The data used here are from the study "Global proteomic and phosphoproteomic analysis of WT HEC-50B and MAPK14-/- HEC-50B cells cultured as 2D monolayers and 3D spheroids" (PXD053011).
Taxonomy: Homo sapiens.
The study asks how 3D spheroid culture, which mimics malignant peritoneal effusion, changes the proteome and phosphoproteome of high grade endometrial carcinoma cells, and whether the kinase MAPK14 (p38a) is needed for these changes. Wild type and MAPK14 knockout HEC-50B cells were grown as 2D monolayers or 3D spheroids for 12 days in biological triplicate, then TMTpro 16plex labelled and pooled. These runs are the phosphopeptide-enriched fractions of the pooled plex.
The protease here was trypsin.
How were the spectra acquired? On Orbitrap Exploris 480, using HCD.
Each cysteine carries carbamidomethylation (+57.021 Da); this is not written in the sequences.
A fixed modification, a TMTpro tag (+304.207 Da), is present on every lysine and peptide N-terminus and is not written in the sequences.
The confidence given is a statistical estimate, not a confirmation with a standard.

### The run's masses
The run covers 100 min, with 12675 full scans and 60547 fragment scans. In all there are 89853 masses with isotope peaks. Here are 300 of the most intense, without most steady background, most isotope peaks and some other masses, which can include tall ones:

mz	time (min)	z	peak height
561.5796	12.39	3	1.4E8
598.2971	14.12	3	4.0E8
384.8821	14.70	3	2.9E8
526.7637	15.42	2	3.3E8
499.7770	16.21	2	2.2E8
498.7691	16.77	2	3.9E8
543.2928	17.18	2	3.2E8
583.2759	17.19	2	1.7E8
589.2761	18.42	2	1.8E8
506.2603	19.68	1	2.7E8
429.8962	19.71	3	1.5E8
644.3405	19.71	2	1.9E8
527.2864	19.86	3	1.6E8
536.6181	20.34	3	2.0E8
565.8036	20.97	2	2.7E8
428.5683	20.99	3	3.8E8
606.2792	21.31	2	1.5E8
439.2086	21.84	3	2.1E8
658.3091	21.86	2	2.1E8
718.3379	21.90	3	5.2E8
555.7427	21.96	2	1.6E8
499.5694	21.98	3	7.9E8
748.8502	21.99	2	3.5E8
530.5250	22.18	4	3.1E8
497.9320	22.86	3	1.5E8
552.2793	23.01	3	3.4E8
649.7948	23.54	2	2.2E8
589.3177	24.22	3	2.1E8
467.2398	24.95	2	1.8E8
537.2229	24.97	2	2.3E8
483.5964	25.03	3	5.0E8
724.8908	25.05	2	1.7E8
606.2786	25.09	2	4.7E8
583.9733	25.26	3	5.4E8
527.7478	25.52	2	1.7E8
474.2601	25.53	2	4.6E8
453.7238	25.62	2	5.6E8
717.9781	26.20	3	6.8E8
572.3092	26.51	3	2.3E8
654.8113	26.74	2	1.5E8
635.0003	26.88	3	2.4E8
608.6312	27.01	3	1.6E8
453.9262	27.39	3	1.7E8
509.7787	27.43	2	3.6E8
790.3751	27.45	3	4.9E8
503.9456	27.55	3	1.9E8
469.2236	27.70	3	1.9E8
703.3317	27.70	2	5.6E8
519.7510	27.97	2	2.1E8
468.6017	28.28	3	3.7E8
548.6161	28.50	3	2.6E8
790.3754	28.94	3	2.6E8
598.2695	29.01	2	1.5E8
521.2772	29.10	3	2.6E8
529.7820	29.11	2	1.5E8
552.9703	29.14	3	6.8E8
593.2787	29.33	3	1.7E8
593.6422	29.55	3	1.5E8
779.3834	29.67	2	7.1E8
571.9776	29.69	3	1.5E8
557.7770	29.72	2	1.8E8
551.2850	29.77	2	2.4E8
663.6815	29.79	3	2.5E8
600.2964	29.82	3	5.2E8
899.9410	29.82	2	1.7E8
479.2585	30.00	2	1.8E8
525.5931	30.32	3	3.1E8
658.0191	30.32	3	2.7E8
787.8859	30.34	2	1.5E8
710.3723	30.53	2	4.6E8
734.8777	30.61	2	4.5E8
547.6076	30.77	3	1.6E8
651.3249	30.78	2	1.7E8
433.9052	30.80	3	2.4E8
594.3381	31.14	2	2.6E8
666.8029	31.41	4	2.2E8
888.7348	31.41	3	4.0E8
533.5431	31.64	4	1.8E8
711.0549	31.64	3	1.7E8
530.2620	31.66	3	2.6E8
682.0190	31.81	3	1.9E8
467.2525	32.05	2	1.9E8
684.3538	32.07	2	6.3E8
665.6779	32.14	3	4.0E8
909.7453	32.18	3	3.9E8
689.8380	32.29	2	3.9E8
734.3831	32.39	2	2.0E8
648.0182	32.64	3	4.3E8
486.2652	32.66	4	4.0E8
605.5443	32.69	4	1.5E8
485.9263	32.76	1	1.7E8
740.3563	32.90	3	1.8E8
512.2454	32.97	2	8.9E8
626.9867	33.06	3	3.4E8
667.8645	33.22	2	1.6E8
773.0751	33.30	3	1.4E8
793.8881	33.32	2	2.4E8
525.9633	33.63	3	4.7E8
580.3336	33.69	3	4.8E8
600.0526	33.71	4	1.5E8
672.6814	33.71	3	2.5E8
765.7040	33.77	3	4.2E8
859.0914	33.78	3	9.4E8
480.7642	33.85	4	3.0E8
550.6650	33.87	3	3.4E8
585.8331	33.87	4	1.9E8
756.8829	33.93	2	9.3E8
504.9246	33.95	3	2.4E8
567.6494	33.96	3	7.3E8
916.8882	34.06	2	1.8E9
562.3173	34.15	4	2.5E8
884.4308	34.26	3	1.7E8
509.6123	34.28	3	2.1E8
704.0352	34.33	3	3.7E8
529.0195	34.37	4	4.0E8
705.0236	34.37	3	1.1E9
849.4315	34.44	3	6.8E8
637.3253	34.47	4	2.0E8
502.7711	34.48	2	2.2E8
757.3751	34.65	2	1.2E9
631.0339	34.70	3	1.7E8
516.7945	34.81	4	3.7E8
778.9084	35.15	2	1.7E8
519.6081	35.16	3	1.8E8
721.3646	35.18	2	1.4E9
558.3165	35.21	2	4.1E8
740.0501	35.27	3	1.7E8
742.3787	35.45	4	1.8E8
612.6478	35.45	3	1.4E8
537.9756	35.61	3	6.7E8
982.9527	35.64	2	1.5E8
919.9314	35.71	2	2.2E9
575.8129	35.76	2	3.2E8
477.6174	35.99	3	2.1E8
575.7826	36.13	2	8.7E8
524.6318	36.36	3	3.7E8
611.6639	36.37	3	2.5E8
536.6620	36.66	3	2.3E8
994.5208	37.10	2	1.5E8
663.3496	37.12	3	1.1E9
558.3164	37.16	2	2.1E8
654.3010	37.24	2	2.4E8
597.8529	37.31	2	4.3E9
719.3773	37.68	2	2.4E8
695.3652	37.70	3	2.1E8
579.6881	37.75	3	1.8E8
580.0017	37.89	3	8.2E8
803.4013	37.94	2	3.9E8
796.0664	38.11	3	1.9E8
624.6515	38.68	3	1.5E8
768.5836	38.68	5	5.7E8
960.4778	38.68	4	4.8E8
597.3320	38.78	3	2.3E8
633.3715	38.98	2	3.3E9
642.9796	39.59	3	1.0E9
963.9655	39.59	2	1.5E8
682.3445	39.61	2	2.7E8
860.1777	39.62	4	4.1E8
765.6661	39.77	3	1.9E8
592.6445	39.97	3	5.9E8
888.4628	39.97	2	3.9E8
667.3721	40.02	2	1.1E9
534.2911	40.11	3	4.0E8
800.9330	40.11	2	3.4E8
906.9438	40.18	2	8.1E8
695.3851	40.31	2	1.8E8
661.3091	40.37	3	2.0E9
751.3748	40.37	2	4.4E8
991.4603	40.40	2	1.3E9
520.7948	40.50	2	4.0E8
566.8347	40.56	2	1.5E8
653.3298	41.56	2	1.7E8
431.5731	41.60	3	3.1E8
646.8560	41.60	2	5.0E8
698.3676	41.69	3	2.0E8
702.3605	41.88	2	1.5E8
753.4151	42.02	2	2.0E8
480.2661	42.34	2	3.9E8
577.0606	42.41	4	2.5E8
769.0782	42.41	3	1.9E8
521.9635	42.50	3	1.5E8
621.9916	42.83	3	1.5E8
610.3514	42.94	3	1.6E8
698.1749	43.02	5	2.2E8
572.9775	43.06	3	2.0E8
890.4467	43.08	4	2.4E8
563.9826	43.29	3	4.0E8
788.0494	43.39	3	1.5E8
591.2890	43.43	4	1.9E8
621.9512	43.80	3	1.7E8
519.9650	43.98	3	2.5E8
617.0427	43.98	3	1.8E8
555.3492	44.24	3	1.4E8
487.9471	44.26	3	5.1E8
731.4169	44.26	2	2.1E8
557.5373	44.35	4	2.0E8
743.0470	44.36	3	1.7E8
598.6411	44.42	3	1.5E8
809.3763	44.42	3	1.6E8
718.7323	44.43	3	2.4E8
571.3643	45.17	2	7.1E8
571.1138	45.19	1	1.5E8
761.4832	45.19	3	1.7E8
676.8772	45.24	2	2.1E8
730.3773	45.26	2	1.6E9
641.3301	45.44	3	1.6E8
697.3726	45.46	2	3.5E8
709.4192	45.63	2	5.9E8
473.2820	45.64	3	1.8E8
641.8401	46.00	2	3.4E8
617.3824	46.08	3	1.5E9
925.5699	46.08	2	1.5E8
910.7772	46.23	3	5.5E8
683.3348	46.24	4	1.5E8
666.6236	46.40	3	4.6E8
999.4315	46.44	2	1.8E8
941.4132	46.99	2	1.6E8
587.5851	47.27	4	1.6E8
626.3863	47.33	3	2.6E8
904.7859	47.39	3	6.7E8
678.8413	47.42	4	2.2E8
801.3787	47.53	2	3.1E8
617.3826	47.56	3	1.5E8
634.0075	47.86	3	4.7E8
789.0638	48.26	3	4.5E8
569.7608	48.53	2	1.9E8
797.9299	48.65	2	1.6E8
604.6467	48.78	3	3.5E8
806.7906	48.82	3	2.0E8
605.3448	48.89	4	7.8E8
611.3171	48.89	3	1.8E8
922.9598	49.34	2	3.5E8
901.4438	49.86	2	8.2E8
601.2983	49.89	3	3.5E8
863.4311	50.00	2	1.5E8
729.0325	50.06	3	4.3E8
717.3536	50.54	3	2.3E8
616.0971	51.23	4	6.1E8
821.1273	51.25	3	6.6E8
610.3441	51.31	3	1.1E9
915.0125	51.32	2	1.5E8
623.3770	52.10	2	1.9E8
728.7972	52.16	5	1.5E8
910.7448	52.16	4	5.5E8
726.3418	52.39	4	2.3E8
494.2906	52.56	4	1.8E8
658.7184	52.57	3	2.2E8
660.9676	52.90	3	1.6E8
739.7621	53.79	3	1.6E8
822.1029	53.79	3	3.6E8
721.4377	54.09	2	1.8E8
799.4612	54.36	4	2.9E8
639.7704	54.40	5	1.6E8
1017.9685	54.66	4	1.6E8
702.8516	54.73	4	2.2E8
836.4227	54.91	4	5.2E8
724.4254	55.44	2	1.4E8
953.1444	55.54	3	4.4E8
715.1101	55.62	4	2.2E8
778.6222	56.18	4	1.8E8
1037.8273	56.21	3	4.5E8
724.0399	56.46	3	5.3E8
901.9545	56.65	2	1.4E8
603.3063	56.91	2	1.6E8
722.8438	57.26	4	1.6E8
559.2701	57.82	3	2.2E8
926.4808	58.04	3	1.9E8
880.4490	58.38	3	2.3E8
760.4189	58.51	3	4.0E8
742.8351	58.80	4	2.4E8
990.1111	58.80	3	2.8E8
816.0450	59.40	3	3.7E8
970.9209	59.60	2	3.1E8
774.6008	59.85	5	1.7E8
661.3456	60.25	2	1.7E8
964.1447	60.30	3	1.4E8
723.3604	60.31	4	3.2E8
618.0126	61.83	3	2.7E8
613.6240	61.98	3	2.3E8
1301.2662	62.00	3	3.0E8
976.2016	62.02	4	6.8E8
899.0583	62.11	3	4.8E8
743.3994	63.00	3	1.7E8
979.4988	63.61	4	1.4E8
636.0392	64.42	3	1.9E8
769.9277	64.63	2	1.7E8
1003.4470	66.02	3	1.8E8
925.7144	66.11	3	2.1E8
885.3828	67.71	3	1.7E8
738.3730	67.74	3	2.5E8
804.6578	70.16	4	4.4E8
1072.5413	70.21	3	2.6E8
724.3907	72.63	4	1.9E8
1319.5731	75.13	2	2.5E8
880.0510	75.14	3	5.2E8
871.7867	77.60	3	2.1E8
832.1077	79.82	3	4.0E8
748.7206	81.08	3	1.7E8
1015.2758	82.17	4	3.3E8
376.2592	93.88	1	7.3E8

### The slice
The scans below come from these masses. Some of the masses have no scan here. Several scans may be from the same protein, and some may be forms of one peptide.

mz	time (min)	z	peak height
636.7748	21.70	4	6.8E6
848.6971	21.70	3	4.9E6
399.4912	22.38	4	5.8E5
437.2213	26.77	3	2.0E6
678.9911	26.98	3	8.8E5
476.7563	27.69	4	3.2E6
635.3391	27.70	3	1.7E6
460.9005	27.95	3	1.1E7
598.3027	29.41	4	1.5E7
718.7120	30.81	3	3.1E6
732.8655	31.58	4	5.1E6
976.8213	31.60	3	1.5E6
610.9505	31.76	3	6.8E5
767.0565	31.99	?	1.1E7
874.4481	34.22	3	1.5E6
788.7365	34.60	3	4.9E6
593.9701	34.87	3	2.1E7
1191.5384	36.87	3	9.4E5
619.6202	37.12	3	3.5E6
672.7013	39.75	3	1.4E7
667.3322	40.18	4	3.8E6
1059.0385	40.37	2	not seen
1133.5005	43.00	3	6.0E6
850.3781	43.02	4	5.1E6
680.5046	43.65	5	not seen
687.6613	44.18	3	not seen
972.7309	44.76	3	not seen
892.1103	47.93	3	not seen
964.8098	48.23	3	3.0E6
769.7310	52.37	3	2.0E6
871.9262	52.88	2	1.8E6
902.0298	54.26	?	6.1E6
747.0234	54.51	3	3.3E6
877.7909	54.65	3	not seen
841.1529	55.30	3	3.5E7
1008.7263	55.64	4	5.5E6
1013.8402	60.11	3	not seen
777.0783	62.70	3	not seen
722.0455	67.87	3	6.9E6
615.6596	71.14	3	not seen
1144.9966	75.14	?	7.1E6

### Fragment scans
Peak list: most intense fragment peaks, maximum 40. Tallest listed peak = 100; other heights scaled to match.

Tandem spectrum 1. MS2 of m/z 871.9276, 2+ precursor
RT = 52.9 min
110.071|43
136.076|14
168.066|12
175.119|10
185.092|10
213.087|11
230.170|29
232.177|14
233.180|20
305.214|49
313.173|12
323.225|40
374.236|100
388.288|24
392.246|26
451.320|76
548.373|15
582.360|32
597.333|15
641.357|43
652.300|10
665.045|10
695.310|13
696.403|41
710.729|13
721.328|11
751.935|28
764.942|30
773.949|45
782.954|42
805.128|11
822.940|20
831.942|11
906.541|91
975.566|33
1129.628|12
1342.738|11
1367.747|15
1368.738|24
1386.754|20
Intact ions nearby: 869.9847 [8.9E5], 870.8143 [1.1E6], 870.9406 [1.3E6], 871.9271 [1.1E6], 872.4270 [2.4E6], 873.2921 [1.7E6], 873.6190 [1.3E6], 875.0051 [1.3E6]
Top candidate: S(ph)PTS(ph)PLNMK [80%]; alternatively SPT(ph)S(ph)PLNMK [10%]; alternatively S(ph)PT(ph)SPLNMK [5%]
Ions assigned (best match):
whole tag: 305.214
y_1: 451.320
y_2: 582.360
b_3-18: 652.300
y_3: 696.403
precursor-98^2: 822.940
y_5: 906.541
y_6-98: 975.566

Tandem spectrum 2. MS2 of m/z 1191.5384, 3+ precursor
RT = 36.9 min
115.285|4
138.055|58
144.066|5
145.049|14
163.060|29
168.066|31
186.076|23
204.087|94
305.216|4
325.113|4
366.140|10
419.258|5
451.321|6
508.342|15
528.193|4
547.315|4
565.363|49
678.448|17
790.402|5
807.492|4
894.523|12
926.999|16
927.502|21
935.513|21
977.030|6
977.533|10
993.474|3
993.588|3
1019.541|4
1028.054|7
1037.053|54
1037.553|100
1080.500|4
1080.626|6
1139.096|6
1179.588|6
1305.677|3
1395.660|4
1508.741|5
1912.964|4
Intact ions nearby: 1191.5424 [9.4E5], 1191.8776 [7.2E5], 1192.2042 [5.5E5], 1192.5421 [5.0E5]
Top candidate: NQN(HexNAc2Hex8)ESVSEIGGK [90%]
Ions assigned:
HexNAc fragment oxonium: 138.055
HexNAc fragment oxonium: 144.066
HexNAc-2H2O oxonium: 168.066
HexNAc-H2O oxonium: 186.076
HexNAc oxonium: 204.087
whole tag: 305.216
HexHexNAc oxonium: 366.140
b_1: 419.258
y_1: 451.321
y_2: 508.342
Hex2HexNAc oxonium: 528.193
b_2: 547.315
y_3: 565.363
y_4: 678.448
b_4: 790.402
y_5: 807.492
y_6: 894.523
Y0^2: 935.513
y_7: 993.588
Y1^2: 1037.053
Y1^2 iso1: 1037.553
y_8: 1080.626

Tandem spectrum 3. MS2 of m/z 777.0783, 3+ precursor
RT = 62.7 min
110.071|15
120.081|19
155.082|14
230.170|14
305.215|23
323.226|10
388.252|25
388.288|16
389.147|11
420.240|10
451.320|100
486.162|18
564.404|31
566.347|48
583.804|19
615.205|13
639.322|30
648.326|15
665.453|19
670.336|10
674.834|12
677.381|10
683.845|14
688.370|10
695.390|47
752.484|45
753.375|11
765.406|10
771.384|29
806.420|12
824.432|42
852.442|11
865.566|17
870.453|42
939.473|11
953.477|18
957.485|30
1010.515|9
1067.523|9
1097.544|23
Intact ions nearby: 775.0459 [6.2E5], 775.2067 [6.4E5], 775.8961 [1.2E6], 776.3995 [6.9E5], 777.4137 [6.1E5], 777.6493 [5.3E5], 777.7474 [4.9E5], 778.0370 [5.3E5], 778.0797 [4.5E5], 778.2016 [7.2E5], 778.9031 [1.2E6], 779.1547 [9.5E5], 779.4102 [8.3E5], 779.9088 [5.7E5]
Top candidate: DYSTVSAS(ph)PTALSTLK [95%]
Ions assigned:
whole tag: 305.215
b_1: 420.240
y_1: 451.320
y_2: 564.404
y_3: 665.453
b_3: 670.336
y_4: 752.484
b_4-18: 753.375
b_4: 771.384
b_5-18: 852.442
y_5: 865.566
b_5: 870.453
b_6-18: 939.473
b_6: 957.485
b_7-18: 1010.515
b_8-98: 1097.544

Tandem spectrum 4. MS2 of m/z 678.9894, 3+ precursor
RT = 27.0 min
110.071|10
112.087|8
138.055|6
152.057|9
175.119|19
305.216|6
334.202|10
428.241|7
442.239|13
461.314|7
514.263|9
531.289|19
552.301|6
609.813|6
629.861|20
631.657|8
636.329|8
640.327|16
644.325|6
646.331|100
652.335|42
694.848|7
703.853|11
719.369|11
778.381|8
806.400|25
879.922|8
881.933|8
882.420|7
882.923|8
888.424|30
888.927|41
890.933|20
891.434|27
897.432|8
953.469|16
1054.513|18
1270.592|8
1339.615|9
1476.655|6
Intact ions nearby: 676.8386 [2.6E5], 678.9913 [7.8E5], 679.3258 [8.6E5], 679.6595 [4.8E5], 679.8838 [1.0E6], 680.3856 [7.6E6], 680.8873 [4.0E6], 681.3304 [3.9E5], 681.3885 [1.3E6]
Top candidate: RHS(ph)SETFSSTPSATR [98%]
Ions assigned:
imm H: 110.071
imm R-17: 112.087
y_1: 175.119
whole tag: 305.216
b_3-98^2: 334.202
b_5-98^2: 442.239
b_1: 461.314
y_5-17: 514.263
y_5: 531.289
b_8-98^2: 609.813
precursor-98^3: 646.331
b_10-98^2: 703.853
y_7: 719.369
y_8: 806.400
b_14-98^2: 881.933
y_9: 953.469
y_10: 1054.513
y_12: 1270.592
y_13-98: 1339.615

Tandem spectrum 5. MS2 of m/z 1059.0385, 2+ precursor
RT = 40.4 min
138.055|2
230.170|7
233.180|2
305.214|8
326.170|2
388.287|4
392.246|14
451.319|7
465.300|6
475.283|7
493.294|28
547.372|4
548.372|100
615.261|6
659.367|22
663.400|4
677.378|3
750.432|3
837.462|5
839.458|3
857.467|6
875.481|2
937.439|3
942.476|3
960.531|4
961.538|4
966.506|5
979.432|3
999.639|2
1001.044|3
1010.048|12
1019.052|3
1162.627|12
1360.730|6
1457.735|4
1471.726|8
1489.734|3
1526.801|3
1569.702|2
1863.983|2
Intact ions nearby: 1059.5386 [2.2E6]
Top candidate: STPS(ph)PTPVESSDPK [90%]; alternatively STPSPT(ph)PVESSDPK [10%]
Ions assigned (best match):
whole tag: 305.214
PVE internal: 326.170
b_1: 392.246
y_1: 451.319
a_2: 465.300
b_2-18: 475.283
b_2: 493.294
y_2: 548.372
PVESSD internal: 615.261
b_4-98: 659.367
y_3: 663.400
y_4: 750.432
y_5: 837.462
b_6-98: 857.467
b_6-18: 937.439
y_6: 966.506
precursor-98^2: 1010.048
y_8: 1162.627
y_10: 1360.730
b_12-98: 1471.726
y_12-98: 1526.801
b_12: 1569.702

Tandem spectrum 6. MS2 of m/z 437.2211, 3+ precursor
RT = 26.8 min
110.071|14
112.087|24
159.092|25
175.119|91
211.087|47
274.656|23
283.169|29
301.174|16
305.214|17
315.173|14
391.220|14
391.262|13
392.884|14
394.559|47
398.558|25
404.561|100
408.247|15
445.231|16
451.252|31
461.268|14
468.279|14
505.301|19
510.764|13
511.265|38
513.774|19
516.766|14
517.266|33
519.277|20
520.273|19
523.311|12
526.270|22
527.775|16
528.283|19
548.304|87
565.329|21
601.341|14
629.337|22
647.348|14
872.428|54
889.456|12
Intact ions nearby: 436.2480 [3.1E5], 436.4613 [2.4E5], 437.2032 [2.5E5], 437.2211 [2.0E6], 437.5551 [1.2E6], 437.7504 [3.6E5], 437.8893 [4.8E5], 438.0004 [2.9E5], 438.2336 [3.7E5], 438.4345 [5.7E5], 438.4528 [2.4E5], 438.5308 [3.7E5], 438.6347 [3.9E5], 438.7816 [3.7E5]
Top candidate: S(ph)SWPHRR [70%]; alternatively SS(ph)WPHRR [30%]
Ions assigned (best match):
imm H: 110.071
imm R-17: 112.087
imm W: 159.092
y_1: 175.119
y_4-17^2: 274.656
y_4^2: 283.169
whole tag: 305.214
PHR internal: 391.220
precursor-98^3: 404.561
y_3-17: 451.252
b_2-98: 461.268
y_3: 468.279
b_6-98^2: 519.277
y_4-17: 548.304
y_4: 565.329
b_3-98: 647.348

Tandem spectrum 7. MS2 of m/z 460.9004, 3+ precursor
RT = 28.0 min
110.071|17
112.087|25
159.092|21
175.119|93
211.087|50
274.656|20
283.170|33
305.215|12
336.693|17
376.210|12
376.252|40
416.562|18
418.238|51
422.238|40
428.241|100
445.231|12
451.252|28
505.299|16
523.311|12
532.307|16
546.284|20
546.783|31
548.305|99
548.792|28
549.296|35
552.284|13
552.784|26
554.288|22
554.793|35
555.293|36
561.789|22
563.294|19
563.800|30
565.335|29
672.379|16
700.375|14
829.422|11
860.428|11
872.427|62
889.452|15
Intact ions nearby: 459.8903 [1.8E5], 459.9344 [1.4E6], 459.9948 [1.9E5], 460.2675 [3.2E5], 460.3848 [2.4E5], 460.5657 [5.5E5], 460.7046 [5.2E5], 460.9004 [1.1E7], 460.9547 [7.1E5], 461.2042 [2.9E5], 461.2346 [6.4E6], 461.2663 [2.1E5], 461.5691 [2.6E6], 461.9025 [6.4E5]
Top candidate: ASS(ph)WPHRR [50%]; alternatively AS(ph)SWPHRR [45%]
Ions assigned (best match):
imm H: 110.071
imm R-17: 112.087
imm W: 159.092
y_1: 175.119
y_4-17^2: 274.656
y_4^2: 283.170
whole tag: 305.215
y_5^2: 376.210
b_1: 376.252
precursor-98^3: 428.241
y_3-17: 451.252
b_3-98: 532.307
y_4-17: 548.305
y_4: 565.335

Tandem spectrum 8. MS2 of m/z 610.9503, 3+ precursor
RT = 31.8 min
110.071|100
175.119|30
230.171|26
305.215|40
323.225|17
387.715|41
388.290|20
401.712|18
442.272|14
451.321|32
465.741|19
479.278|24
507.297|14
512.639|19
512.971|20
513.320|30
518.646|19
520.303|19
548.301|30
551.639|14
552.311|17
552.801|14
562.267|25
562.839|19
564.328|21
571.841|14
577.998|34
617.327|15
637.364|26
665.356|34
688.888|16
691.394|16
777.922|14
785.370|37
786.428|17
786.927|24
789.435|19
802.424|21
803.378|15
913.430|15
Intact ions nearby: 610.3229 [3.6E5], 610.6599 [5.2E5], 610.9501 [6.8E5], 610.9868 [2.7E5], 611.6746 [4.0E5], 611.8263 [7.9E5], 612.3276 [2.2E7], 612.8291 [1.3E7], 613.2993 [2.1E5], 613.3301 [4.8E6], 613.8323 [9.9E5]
Top candidate: SSWHQSS(ph)FHSTR [35%]; alternatively SSWHQSSFHS(ph)TR [25%]; alternatively SSWHQSSFHST(ph)R [15%]; alternatively SSWHQS(ph)SFHSTR [10%]
Ions assigned (best match):
imm H: 110.071
y_1: 175.119
whole tag: 305.215
b_4^2: 401.712
b_5^2: 465.741
b_2: 479.278
a_3: 637.364
b_3: 665.356
b_4: 802.424
y_7-98: 803.378

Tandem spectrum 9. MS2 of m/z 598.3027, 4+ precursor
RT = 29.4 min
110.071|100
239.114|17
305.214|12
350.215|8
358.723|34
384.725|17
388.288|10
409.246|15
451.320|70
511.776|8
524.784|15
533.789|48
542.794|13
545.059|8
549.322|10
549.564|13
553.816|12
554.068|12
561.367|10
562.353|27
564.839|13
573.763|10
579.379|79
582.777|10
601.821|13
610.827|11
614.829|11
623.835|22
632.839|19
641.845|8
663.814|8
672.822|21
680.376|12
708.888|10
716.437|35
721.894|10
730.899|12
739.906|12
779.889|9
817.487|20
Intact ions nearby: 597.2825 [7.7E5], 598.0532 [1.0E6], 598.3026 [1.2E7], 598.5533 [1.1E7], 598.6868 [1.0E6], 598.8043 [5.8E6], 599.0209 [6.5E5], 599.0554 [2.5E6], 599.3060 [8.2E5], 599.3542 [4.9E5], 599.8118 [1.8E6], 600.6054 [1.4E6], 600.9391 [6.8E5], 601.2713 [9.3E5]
Top candidate: RTHS(ph)AGTS(ph)PTITHQK [80%]; alternatively RT(ph)HSAGTS(ph)PTITHQK [10%]; alternatively RTHS(ph)AGT(ph)SPTITHQK [5%]
Ions assigned (best match):
imm H: 110.071
TH internal: 239.114
whole tag: 305.214
b_3^2: 350.215
y_3^2: 358.723
b_4-98^2: 384.725
y_4^2: 409.246
y_1: 451.320
y_2-18: 561.367
y_7^2: 564.839
y_2: 579.379
b_8-98^2: 582.777
y_3: 716.437
y_4: 817.487

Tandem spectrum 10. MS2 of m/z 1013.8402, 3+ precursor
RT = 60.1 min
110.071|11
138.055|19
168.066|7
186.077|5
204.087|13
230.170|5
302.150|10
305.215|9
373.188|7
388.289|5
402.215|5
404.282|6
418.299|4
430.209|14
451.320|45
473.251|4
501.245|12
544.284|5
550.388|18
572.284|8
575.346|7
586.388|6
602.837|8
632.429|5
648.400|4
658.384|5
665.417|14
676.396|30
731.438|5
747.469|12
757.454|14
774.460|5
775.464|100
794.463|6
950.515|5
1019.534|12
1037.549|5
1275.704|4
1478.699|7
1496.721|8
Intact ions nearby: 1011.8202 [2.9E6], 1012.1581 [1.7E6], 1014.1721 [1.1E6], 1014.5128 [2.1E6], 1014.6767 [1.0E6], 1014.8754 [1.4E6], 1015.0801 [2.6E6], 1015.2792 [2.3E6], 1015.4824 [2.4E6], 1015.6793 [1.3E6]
Top candidate: VGNTVPFGAGAAVGGGGGSSSSS(ph)EDVK [40%]; alternatively VGNTVPFGAGAAVGGGGGSSSS(ph)SEDVK [40%]; alternatively VGNTVPFGAGAAVGGGGGSSS(ph)SSEDVK [5%]
Ions assigned (best match):
PFG internal: 302.150
whole tag: 305.215
PFGA internal: 373.188
b_1: 404.282
PFGAG internal: 430.209
y_1: 451.320
PFGAGA internal: 501.245
y_2: 550.388
b_3: 575.346
a_4: 648.400
b_4-18: 658.384
y_3: 665.417
b_4: 676.396
a_5: 747.469
b_5-18: 757.454
b_5: 775.464
y_4: 794.463
y_6-98: 950.515
y_7-98: 1037.549
b_11: 1275.704
y_14-98: 1496.721

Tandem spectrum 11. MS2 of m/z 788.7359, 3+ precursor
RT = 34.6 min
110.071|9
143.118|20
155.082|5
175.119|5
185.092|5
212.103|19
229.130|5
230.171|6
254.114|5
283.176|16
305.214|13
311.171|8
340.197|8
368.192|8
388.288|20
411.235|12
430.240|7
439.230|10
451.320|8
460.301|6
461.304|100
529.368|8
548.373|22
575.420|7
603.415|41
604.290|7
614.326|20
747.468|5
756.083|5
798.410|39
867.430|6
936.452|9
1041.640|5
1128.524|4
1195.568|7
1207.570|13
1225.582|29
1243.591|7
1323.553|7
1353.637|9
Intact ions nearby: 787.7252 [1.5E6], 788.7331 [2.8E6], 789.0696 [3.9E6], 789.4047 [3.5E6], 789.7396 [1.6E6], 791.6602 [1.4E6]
Top candidate: AGSQLGPGY(ph)QHHAQPK [30%]; alternatively AGS(ph)QLGPGYQHHAQPK [30%]
Ions assigned (best match):
imm H: 110.071
whole tag: 305.214
y_1: 451.320
y_2: 548.373
y_4: 747.468
precursor-98^3: 756.083

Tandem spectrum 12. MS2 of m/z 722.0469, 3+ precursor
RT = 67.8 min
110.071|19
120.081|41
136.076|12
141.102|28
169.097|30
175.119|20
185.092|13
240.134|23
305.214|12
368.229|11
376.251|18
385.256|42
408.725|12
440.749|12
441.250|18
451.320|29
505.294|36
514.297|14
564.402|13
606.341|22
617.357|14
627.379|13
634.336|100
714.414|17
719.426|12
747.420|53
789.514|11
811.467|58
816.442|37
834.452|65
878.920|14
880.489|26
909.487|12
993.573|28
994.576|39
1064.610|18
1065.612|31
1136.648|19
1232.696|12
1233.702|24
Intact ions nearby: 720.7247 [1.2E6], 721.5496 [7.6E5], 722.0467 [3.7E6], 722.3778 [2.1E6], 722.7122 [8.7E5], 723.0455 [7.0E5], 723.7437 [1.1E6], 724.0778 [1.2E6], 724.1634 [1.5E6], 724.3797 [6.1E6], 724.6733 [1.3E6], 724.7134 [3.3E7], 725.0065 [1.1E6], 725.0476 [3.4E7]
Top candidate: AEELSPAALS(ph)PSLEPIR [99%]
Ions assigned:
PA-28 internal: 141.102
PA internal: 169.097
y_1: 175.119
SP internal: 185.092
PAA internal: 240.134
whole tag: 305.214
y_3-17: 368.229
b_1: 376.251
y_3: 385.256
y_8-98^2: 440.749
b_2: 505.294
y_4: 514.297
a_3: 606.341
y_5: 627.379
b_3: 634.336
y_6: 714.414
a_4: 719.426
b_4: 747.420
y_7: 811.467
b_5-18: 816.442
b_5: 834.452
y_8-98: 880.489
y_9-98: 993.573
y_10-98: 1064.610
y_12-98: 1232.696

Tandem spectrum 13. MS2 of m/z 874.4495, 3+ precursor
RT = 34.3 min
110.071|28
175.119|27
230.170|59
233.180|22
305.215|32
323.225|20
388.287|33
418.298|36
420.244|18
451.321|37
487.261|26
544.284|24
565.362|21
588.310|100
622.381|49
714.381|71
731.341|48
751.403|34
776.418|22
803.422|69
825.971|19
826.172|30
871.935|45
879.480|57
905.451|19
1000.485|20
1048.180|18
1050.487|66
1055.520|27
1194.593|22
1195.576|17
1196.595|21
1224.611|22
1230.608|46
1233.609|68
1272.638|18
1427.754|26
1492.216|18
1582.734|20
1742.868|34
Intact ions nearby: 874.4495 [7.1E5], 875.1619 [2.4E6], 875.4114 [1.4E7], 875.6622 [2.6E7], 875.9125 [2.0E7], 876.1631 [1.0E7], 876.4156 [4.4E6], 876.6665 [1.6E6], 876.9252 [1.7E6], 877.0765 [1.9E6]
Top candidate: LQQQQRPEDAEDGAEGGGK [90%]
Ions assigned:
whole tag: 305.215
b_1: 418.298
y_1: 451.321
y_3: 565.362
y_4: 622.381
b_9^2: 714.381
b_12^2: 871.935
y_7: 879.480
b_15^2: 1000.485
y_10: 1194.593
b_9: 1427.754
b_12: 1742.868

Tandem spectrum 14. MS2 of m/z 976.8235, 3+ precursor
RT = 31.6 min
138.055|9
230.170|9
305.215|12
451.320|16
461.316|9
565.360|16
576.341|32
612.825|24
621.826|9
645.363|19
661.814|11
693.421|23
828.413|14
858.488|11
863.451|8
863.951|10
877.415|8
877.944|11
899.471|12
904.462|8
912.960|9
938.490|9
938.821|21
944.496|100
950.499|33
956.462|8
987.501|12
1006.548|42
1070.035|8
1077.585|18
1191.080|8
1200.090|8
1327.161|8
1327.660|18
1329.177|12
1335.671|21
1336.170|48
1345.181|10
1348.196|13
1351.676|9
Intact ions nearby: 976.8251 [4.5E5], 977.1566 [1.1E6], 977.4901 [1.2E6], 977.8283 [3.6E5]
Top candidate: RDS(ph)GRPPGDSSGQAVAPSEGANK [99%]
Ions assigned:
whole tag: 305.215
y_1: 451.320
b_1: 461.316
y_2: 565.360
b_2: 576.341
b_9-98^2: 612.825
b_3-98: 645.363
b_9^2: 661.814
y_4: 693.421
b_5-98: 858.488
b_16-98^2: 912.960
b_5: 956.462
y_7: 1006.548
y_8: 1077.585

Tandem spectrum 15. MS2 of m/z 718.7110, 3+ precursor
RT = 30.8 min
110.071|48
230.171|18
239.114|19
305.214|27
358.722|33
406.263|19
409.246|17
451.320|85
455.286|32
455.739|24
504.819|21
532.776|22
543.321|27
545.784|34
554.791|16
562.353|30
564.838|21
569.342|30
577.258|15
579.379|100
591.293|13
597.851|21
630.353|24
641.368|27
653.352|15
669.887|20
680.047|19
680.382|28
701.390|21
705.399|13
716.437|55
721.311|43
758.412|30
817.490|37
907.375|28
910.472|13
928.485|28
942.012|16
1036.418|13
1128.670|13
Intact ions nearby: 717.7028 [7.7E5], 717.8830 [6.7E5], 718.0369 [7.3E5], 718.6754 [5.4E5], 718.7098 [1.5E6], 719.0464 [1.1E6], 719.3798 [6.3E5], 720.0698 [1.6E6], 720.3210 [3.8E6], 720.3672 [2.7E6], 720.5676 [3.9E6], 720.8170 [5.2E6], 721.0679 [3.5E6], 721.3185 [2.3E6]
Top candidate: THSAGTS(ph)PTITHQK [95%]; alternatively THSAGT(ph)SPTITHQK [5%]
Ions assigned (best match):
imm H: 110.071
TH internal: 239.114
whole tag: 305.214
y_3^2: 358.722
b_1: 406.263
y_4^2: 409.246
y_1: 451.320
b_2: 543.321
y_2-17: 562.353
y_7^2: 564.838
y_2: 579.379
b_3: 630.353
b_4: 701.390
y_3: 716.437
b_5: 758.412
y_4: 817.490
b_7-98: 928.485
y_7: 1128.670

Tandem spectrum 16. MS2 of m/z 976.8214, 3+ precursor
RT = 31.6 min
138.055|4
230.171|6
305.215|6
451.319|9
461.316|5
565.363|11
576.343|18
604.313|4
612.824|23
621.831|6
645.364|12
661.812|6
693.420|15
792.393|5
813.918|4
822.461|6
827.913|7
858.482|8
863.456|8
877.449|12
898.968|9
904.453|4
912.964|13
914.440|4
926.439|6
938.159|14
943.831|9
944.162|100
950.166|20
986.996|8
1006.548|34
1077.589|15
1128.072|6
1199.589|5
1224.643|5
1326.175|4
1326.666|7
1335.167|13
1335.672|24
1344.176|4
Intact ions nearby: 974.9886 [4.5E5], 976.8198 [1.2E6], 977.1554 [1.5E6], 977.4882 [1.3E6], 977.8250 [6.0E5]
Same precursor as scan 14 and at about the same time. Recurring here: scan 14's b_1, b_2, b_9^2, y_1, y_2, y_4, y_7 and y_8.
Top candidate: RDS(ph)GRPPGDSSGQAVAPSEGANK [99%]
Ions assigned:
whole tag: 305.215
y_1: 451.319
b_1: 461.316
y_2: 565.363
b_2: 576.343
b_9-98^2: 612.824
b_3-98: 645.364
b_9^2: 661.812
y_4: 693.420
b_13-98^2: 792.393
y_5: 822.461
b_14-98^2: 827.913
b_5-98: 858.482
b_15-98^2: 877.449
b_16-98^2: 912.964
b_15^2: 926.439
precursor-98^3: 944.162
y_18^2: 986.996
y_7: 1006.548
y_8: 1077.589
y_21-98^2: 1128.072
b_9-98: 1224.643

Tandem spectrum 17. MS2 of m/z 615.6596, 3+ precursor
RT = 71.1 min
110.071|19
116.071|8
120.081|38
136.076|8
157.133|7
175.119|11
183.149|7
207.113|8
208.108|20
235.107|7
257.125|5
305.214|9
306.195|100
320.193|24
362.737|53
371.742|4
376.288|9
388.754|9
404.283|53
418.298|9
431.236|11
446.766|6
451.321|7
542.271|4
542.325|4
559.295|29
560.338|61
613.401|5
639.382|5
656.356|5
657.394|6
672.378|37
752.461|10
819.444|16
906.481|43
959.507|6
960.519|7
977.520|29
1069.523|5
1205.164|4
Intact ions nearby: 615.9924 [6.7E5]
Top candidate: VSS(ph)PLASFLQQQR [85%]; alternatively VS(ph)SPLASFLQQQR [10%]
Ions assigned (best match):
imm F: 120.081
y_1: 175.119
SF-28 internal: 207.113
SF internal: 235.107
QQ internal: 257.125
whole tag: 305.214
a_1: 376.288
b_1: 404.283
y_3: 431.236
y_4-17: 542.271
y_4: 559.295
b_3-98: 560.338
b_4-98: 657.394
y_5: 672.378
y_6: 819.444
y_7: 906.481
y_8-18: 959.507
y_8: 977.520

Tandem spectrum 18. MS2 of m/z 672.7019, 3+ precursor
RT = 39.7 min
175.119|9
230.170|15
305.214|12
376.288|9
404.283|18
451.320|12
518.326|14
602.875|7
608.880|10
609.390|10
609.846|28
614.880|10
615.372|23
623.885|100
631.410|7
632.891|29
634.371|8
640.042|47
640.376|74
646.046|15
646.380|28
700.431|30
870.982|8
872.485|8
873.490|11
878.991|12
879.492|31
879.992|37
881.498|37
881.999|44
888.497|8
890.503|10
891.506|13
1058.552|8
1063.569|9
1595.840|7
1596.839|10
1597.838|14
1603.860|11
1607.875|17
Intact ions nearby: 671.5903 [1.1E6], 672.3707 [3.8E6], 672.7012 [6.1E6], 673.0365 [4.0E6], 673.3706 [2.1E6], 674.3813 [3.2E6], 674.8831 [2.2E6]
Top candidate: VNLS(ph)PNRNQSAK [99%]
Ions assigned:
whole tag: 305.214
a_1: 376.288
b_1: 404.283
y_1: 451.320
b_2: 518.326
y_3: 609.390
y_8^2: 609.846
b_3: 631.410
precursor-98^3: 640.042
precursor-98^3 iso1: 640.376
b_4-98: 700.431

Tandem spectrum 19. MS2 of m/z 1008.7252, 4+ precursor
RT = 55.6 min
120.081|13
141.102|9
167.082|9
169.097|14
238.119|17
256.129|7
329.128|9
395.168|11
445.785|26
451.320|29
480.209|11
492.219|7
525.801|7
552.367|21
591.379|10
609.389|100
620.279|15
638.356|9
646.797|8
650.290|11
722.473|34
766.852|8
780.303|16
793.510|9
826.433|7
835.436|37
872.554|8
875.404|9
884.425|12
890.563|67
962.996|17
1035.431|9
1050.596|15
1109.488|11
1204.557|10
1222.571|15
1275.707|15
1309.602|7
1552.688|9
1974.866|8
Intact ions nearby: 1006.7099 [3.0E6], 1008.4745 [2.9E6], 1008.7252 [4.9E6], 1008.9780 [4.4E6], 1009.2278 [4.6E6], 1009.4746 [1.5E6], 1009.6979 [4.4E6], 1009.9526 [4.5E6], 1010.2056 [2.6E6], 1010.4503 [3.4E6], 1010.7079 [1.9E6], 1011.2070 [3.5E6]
Top candidate: not identified

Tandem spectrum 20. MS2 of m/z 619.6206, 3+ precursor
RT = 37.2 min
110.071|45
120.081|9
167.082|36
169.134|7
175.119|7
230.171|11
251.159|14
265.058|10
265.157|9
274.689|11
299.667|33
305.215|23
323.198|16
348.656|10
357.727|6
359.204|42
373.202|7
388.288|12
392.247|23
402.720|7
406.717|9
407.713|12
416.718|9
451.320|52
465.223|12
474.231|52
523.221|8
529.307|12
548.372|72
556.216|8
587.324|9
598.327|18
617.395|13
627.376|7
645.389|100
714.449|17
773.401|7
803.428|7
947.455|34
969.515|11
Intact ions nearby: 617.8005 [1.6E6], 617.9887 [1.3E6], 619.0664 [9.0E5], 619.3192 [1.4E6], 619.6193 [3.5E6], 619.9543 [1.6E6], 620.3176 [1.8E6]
Top candidate: SHS(ph)FSDPS(ph)PK [99%]
Ions assigned:
imm H: 110.071
imm F: 120.081
PS(ph) internal: 265.058
b_2^2: 265.157
y_2^2: 274.689
b_3-98^2: 299.667
whole tag: 305.215
b_3^2: 348.656
y_4-98^2: 357.727
b_4-98^2: 373.202
b_1: 392.247
y_4^2: 406.717
b_5-98^2: 416.718
y_1: 451.320
b_6-98^2: 474.231
b_6^2: 523.221
b_2: 529.307
y_2: 548.372
b_3-98: 598.327
y_3-98: 617.395
y_4-98: 714.449
b_6-98: 947.455

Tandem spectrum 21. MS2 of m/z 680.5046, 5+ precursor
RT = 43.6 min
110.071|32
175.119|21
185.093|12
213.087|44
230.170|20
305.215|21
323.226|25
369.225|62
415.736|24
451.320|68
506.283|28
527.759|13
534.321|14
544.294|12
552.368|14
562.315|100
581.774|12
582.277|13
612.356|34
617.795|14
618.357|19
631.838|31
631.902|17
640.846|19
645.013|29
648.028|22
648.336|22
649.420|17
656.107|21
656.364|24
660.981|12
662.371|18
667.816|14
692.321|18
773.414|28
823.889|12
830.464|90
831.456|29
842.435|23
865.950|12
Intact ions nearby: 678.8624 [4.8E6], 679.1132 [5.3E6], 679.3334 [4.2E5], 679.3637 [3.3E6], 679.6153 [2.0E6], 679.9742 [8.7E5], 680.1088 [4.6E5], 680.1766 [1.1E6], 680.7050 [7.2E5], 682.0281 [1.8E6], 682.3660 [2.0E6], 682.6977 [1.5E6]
Top candidate: AGEPNS(ph)PDAEEANSPDVTAGCDPAGVHPPR [85%]
Ions assigned:
imm H: 110.071
y_1: 175.119
SP internal: 185.093
PD internal: 213.087
whole tag: 305.215
y_3: 369.225
y_8^2: 415.736
y_4: 506.283
a_3: 534.321
b_3: 562.315
y_11^2: 581.774
y_11^2 iso1: 582.277
y_6: 662.371
y_13^2: 667.816
b_5: 773.414
y_8: 830.464
b_6-98: 842.435

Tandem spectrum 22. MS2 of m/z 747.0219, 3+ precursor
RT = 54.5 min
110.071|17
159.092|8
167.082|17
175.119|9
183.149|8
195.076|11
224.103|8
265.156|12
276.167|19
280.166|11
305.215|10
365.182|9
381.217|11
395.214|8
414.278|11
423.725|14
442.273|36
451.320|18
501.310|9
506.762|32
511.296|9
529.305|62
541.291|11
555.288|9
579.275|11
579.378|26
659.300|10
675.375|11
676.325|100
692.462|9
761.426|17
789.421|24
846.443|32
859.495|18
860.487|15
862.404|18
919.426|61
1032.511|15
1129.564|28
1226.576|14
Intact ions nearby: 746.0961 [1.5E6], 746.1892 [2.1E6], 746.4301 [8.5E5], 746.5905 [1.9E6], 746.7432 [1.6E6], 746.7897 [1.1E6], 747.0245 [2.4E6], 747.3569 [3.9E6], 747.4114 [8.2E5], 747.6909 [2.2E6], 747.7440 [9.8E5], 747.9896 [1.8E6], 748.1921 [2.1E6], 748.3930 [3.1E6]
Top candidate: GGAAGGGGGWTSRAPS(ph)PQAGR [45%]; alternatively GGAAGGGGGWTS(ph)RAPSPQAGR [10%]
Ions assigned (best match):
imm W: 159.092
y_1: 175.119
whole tag: 305.215
y_11-98^2: 555.288
b_6: 675.375
a_8: 761.426
b_8: 789.421
b_9: 846.443
b_10: 1032.511

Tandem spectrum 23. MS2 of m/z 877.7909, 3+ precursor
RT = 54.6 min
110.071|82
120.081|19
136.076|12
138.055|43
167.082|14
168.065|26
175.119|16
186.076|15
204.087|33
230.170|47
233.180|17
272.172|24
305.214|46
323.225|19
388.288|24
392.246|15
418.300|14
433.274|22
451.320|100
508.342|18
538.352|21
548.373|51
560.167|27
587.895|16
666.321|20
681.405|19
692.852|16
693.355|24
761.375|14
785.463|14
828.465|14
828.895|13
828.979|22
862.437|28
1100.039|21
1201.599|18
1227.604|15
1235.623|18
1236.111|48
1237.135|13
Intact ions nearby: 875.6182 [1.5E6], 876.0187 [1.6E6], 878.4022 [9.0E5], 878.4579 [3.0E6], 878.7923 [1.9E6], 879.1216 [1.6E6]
Top candidate: QGTQYTFSSIEREEYGK [60%]
Ions assigned:
imm F: 120.081
imm Y: 136.076
whole tag: 305.214
b_1: 433.274
y_1: 451.320
y_2: 508.342
y_16^2: 1100.039

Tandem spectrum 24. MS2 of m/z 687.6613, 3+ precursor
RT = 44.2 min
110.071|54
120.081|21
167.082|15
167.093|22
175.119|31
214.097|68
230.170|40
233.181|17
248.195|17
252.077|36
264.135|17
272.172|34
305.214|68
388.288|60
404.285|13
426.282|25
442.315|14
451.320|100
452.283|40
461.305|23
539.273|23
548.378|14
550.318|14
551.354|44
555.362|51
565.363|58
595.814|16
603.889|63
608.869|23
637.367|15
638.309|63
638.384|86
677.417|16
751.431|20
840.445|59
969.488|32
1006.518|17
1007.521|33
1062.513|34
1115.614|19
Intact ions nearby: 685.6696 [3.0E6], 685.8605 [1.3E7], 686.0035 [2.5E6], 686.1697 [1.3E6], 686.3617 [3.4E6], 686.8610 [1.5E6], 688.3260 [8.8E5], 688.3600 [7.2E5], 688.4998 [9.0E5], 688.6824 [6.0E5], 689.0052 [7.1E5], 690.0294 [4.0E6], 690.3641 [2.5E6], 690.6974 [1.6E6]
Top candidate: FVSSDESSS(ph)GENK [45%]; alternatively FVSSDESS(ph)SGENK [30%]; alternatively FVSSDES(ph)SSGENK [25%]
Ions assigned (best match):
imm F: 120.081
whole tag: 305.214
y_1: 451.320
b_1: 452.283
b_2: 551.354
y_2: 565.363
b_3: 638.384
y_4: 751.431
b_5: 840.445
b_6: 969.488

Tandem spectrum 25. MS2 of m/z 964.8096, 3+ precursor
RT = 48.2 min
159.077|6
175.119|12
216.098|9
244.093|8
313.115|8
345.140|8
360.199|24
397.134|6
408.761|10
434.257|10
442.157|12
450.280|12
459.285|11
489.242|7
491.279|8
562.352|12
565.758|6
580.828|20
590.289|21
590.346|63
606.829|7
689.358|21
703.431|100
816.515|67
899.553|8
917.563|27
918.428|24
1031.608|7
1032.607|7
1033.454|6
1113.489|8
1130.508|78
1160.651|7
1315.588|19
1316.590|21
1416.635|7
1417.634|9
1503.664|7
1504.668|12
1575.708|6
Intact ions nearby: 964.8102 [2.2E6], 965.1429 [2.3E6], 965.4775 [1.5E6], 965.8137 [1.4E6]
Top candidate: EGVILTNESAASTGQPDNDVTEGQR [99%]
Ions assigned:
SA internal: 159.077
y_1: 175.119
TN internal: 216.098
NE internal: 244.093
TNE internal: 345.140
y_3: 360.199
b_1: 434.257
PDND internal: 442.157
y_4: 489.242
b_2: 491.279
a_3: 562.352
y_10^2: 565.758
y_5: 590.289
b_3: 590.346
y_6: 689.358
b_4: 703.431
b_5: 816.515
b_6-18: 899.553
b_6: 917.563
y_8: 918.428
b_7: 1031.608
b_7 iso1: 1032.607
y_9: 1033.454
y_10-17: 1113.489
y_10: 1130.508
b_8: 1160.651
y_12: 1315.588
y_12 iso1: 1316.590
y_13: 1416.635
y_13 iso1: 1417.634
y_14: 1503.664
y_14 iso1: 1504.668

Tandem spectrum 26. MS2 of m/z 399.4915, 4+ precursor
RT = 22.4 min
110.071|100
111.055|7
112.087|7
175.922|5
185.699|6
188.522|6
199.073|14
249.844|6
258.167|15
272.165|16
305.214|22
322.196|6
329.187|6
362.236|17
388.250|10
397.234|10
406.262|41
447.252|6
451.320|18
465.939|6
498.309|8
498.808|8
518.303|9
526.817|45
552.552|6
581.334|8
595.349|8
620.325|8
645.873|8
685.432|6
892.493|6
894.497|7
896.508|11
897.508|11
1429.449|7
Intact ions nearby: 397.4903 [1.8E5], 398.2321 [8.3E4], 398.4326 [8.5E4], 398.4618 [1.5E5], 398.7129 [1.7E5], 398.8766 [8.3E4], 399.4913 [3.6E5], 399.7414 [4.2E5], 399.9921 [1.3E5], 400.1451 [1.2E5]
Top candidate: THGGPRPHK [90%]
Ions assigned:
imm H: 110.071
imm R-17: 112.087
b_2^2: 272.165
whole tag: 305.214
b_4^2: 329.187
y_8^3: 397.234
b_1: 406.262
b_6-17^2: 447.252
y_1: 451.320
y_6^2: 498.309
y_6^2 iso1: 498.808
y_7-17^2: 518.303
y_7^2: 526.817
y_8^2: 595.349
y_3: 685.432

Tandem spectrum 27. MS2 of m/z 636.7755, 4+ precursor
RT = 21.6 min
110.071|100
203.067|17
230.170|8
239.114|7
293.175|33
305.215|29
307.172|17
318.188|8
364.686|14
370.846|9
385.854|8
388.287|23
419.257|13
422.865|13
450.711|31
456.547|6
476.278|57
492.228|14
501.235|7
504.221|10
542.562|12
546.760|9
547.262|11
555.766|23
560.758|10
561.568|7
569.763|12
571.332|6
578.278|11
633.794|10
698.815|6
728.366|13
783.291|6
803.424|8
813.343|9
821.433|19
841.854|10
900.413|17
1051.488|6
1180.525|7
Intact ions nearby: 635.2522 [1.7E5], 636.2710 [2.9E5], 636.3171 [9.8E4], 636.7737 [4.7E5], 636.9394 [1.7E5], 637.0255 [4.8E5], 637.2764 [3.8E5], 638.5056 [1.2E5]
Top candidate: NGHDGDTHQEDDGEKS(ph)D [99%]
Ions assigned:
imm H: 110.071
y_2-98: 203.067
TH internal: 239.114
whole tag: 305.215
b_3^2: 307.172
y_3-98^2: 318.188
b_4^2: 364.686
b_1: 419.257
b_9^3: 422.865
b_6^2: 450.711
b_2: 476.278
b_7-18^2: 492.228
b_7^2: 501.235
b_11^3: 504.221
b_12^3: 542.562
b_8-18^2: 560.758
b_13^3: 561.568
b_8^2: 569.763
b_9^2: 633.794
b_4: 728.366
b_12^2: 813.343
y_5-98: 821.433
b_13^2: 841.854
b_6: 900.413
y_7-98: 1051.488
y_8-98: 1180.525

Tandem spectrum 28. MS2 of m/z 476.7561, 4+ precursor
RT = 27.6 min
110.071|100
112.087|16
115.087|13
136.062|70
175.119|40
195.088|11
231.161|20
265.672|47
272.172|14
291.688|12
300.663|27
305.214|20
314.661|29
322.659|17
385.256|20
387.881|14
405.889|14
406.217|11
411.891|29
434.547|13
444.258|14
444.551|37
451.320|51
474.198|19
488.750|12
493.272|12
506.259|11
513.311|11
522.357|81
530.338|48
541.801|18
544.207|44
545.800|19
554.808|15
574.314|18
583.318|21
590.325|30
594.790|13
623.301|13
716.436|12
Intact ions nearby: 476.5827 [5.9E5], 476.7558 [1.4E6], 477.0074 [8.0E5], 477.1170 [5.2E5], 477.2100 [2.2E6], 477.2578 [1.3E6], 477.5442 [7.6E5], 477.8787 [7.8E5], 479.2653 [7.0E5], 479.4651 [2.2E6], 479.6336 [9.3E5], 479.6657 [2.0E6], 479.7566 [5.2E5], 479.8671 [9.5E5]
Top candidate: RS(ph)PPPGPDGHAK [99%]
Ions assigned:
imm H: 110.071
imm R-17: 112.087
GH internal: 195.088
b_1^2: 231.161
b_2-98^2: 265.672
whole tag: 305.214
b_2^2: 314.661
y_1: 451.320
b_6^2: 488.750
y_7^2: 493.272
y_2: 522.357
b_2-98: 530.338
y_8^2: 541.801
b_8-98^2: 545.800
b_9-98^2: 574.314
y_9^2: 590.325
b_8^2: 594.790
b_9^2: 623.301
y_4: 716.436

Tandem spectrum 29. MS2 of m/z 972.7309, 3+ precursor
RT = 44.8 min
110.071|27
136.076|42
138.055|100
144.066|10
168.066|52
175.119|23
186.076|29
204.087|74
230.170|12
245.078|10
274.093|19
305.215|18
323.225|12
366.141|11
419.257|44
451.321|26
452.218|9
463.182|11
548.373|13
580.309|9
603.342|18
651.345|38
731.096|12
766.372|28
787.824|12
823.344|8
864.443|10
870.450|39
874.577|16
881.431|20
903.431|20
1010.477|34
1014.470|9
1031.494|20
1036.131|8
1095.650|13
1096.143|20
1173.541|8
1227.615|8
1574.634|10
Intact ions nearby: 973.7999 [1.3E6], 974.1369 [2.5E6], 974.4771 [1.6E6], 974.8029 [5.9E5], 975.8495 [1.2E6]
Top candidate: NPSYDEYADS(ph)DEDQHDAYLER [99%]
Ions assigned:
imm H: 110.071
imm Y: 136.076
y_1: 175.119
DE internal: 245.078
whole tag: 305.215
b_1: 419.257
y_7^2: 452.218
PSYD internal: 463.182
y_4: 580.309
b_3: 603.342
y_5: 651.345
y_6: 766.372
y_13-98^2: 787.824
y_14-98^2: 823.344
b_5: 881.431
y_7: 903.431
b_6: 1010.477
y_8-17: 1014.470
y_8: 1031.494
b_7: 1173.541
y_13-98: 1574.634

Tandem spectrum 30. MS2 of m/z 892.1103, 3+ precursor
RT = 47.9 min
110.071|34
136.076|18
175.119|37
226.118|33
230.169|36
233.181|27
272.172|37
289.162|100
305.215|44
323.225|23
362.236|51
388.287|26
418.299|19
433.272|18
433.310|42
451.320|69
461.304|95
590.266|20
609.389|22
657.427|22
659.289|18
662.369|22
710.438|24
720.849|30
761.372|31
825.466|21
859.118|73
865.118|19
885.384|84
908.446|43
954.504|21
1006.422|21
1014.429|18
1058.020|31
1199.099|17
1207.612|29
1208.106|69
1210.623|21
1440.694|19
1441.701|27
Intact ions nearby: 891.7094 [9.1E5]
Top candidate: GVPVSGQEAKEPES(ph)WDGGR with an M+1 precursor [95%]
Ions assigned:
y_1: 175.119
y_3: 289.162
whole tag: 305.215
b_1: 362.236
a_2: 433.310
b_2: 461.304
y_5: 590.266
b_4: 657.427
y_6-98: 659.289
precursor-98^3: 859.118
y_8-98: 885.384
y_9-98: 1014.429
y_17-98^2: 1058.020

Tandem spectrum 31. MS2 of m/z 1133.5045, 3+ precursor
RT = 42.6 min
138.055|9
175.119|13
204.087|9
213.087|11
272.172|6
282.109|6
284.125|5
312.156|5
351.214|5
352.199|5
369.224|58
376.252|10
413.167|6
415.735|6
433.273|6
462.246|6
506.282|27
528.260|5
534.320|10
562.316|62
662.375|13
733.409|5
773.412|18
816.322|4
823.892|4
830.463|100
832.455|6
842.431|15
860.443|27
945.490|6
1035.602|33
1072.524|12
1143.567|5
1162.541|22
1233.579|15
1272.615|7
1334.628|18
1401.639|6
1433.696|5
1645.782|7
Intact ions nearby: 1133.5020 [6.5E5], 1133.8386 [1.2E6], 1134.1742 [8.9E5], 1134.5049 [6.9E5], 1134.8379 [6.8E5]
Same neutral mass as scan 21, in a different charge state. A modification may sit on another residue here, which would move the fragments between the two sites. Recurring here: scan 21's b_3, b_5, y_1, y_3, y_4, y_6, y_8 and y_8^2.
Top candidate: AGEPNSPDAEEANS(ph)PDVTAGCDPAGVHPPR [99%]
Ions assigned:
y_1: 175.119
PD internal: 213.087
y_2: 272.172
GEP internal: 284.125
PDV internal: 312.156
y_3-18: 351.214
y_3-17: 352.199
y_3: 369.224
b_1: 376.252
PDAE internal: 413.167
y_8^2: 415.735
b_2: 433.273
PAGVH internal: 462.246
y_4: 506.282
a_3: 534.320
b_3: 562.316
y_6: 662.375
y_7: 733.409
b_5: 773.412
y_8: 830.463
b_6-18: 842.431
b_6: 860.443
y_9: 945.490
b_8: 1072.524
b_9: 1143.567
y_11: 1162.541
y_12: 1233.579
y_13: 1334.628
b_11: 1401.639
y_14: 1433.696
y_16: 1645.782

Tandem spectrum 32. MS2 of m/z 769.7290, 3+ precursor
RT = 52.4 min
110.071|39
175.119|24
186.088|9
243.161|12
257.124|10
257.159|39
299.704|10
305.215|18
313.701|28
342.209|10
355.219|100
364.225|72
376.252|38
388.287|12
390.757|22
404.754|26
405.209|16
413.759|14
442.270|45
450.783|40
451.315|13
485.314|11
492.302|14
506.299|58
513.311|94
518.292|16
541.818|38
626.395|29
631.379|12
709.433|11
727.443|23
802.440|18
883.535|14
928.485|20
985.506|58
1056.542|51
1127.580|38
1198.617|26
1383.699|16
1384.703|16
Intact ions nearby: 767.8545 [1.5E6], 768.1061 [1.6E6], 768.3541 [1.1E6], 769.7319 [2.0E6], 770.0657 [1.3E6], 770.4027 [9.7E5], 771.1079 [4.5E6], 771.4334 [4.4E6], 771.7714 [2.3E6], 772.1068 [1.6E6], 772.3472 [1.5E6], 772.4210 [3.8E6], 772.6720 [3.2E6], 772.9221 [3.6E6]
Top candidate: AHLTVGQAAAGGS(ph)GNLLTER [99%]
Ions assigned:
imm H: 110.071
y_1: 175.119
GQ internal: 186.088
GQA internal: 257.124
b_2^2: 257.159
whole tag: 305.215
b_3^2: 313.701
b_4-18^2: 355.219
b_4^2: 364.225
b_1: 376.252
b_5-18^2: 404.754
y_3: 405.209
b_5^2: 413.759
b_6^2: 442.270
a_2: 485.314
b_7^2: 506.299
b_2: 513.311
y_4: 518.292
b_8^2: 541.818
b_3: 626.395
y_5: 631.379
b_4-18: 709.433
b_4: 727.443
y_7: 802.440
b_6: 883.535
y_9-98: 928.485
y_10-98: 985.506
y_11-98: 1056.542
y_12-98: 1127.580
y_13-98: 1198.617
y_15-98: 1383.699
y_15-98 iso1: 1384.703

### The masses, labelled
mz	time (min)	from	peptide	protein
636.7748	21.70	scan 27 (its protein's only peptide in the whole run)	NGHDGDTHQEDDGEKS(ph)D	TLE5 (rests on one peptide)
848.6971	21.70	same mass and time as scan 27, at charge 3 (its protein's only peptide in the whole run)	NGHDGDTHQEDDGEKS(ph)D	TLE5 (rests on one peptide)
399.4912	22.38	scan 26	THGGPRPHK	ZNF358
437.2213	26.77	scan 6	S(ph)SWPHRR (site uncertain)	ARHGEF5
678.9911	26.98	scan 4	RHS(ph)SETFSSTPSATR	IRS1
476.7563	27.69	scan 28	RS(ph)PPPGPDGHAK	WDR4
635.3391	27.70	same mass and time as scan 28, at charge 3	RS(ph)PPPGPDGHAK	WDR4
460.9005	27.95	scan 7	ASS(ph)WPHRR (site uncertain)	ARHGEF5
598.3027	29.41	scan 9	RTHS(ph)AGTS(ph)PTITHQK (site uncertain)	IRS1
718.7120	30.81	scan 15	THSAGTS(ph)PTITHQK (site uncertain)	IRS1
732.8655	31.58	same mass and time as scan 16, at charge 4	RDS(ph)GRPPGDSSGQAVAPSEGANK	ARHGEF5
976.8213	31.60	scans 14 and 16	RDS(ph)GRPPGDSSGQAVAPSEGANK	ARHGEF5
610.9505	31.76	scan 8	SSWHQSS(ph)FHSTR (site uncertain)	PKP2
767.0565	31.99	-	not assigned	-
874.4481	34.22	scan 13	LQQQQRPEDAEDGAEGGGK	NSUN2
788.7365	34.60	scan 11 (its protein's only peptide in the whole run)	AGSQLGPGY(ph)QHHAQPK (only a guess)	KIF23 (or a close relative), if the peptide is right (rests on one peptide)
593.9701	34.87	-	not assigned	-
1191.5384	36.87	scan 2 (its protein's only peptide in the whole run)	NQN(HexNAc2Hex8)ESVSEIGGK	SEL1L3 (rests on one peptide)
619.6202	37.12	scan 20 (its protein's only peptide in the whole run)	SHS(ph)FSDPS(ph)PK	MAP4K4 (or a close relative) (rests on one peptide)
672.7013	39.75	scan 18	VNLS(ph)PNRNQSAK	IRS1
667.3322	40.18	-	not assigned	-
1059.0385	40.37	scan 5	STPS(ph)PTPVESSDPK (site uncertain)	ZNF358
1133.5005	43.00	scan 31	AGEPNSPDAEEANS(ph)PDVTAGCDPAGVHPPR	NSUN2
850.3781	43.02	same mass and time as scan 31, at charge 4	AGEPNSPDAEEANS(ph)PDVTAGCDPAGVHPPR	NSUN2
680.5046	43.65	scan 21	AGEPNS(ph)PDAEEANSPDVTAGCDPAGVHPPR	NSUN2
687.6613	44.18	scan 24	FVSSDESSS(ph)GENK (site uncertain)	SSRP1
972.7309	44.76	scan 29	NPSYDEYADS(ph)DEDQHDAYLER	SSRP1
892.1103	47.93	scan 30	GVPVSGQEAKEPES(ph)WDGGR with an M+1 precursor	ARHGEF5 (or a close relative)
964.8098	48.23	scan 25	EGVILTNESAASTGQPDNDVTEGQR	NSUN2
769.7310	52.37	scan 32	AHLTVGQAAAGGS(ph)GNLLTER	PKP2
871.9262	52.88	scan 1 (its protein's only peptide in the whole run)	S(ph)PTS(ph)PLNMK (site uncertain)	SMARCA1 (rests on one peptide)
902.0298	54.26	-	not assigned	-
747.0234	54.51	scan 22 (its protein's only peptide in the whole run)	GGAAGGGGGWTSRAPS(ph)PQAGR (only a guess)	LTK, if the peptide is right (rests on one peptide)
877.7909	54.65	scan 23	QGTQYTFSSIEREEYGK (uncertain)	SSRP1, if the peptide is right
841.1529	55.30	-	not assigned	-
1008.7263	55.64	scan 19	not assigned	-
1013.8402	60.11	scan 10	VGNTVPFGAGAAVGGGGGSSSSS(ph)EDVK (site uncertain)	IRS1
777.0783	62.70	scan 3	DYSTVSAS(ph)PTALSTLK	ARHGEF5
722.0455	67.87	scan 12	AEELSPAALS(ph)PSLEPIR	ARHGEF5
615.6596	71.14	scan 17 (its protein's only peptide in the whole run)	VSS(ph)PLASFLQQQR (site uncertain)	EXPH5 (rests on one peptide)
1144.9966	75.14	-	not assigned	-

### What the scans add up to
- Scans 3, 6, 7, 12, 14, 16 and 30: 6 peptides of Rho guanine nucleotide exchange factor 5 (ARHGEF5, Q12774). These scans cover residues 368-386, 441-457, 655-670 and 1002-1031 of its 1597 residues. 1 of the peptides could also come from a close relative.
- Scans 4, 9, 10, 15 and 18: 5 peptides of Insulin receptor substrate 1 (IRS1, P35568). These scans cover residues 524-538, 1075-1086 and 1098-1139 of its 1242 residues.
- Scans 5 and 26: 2 peptides of Zinc finger protein 358 (ZNF358, Q9NW07). These scans cover residues 256-264 and 484-497 of its 568 residues.
- Scans 8 and 32: 2 peptides of Plakophilin-2 (PKP2, Q99959). These scans cover residues 288-299 and 317-336 of its 881 residues.
- Scans 13, 21, 25 and 31: 3 peptides of RNA cytosine C(5)-methyltransferase NSUN2 (NSUN2, Q08J23). These scans cover residues 10-28 and 713-767 of its 767 residues.
- Scans 24 and 29: 2 peptides of FACT complex subunit SSRP1 (SSRP1, Q08945). These scans cover residues 435-455 and 665-677 of its 709 residues. Scan 23 may belong here too.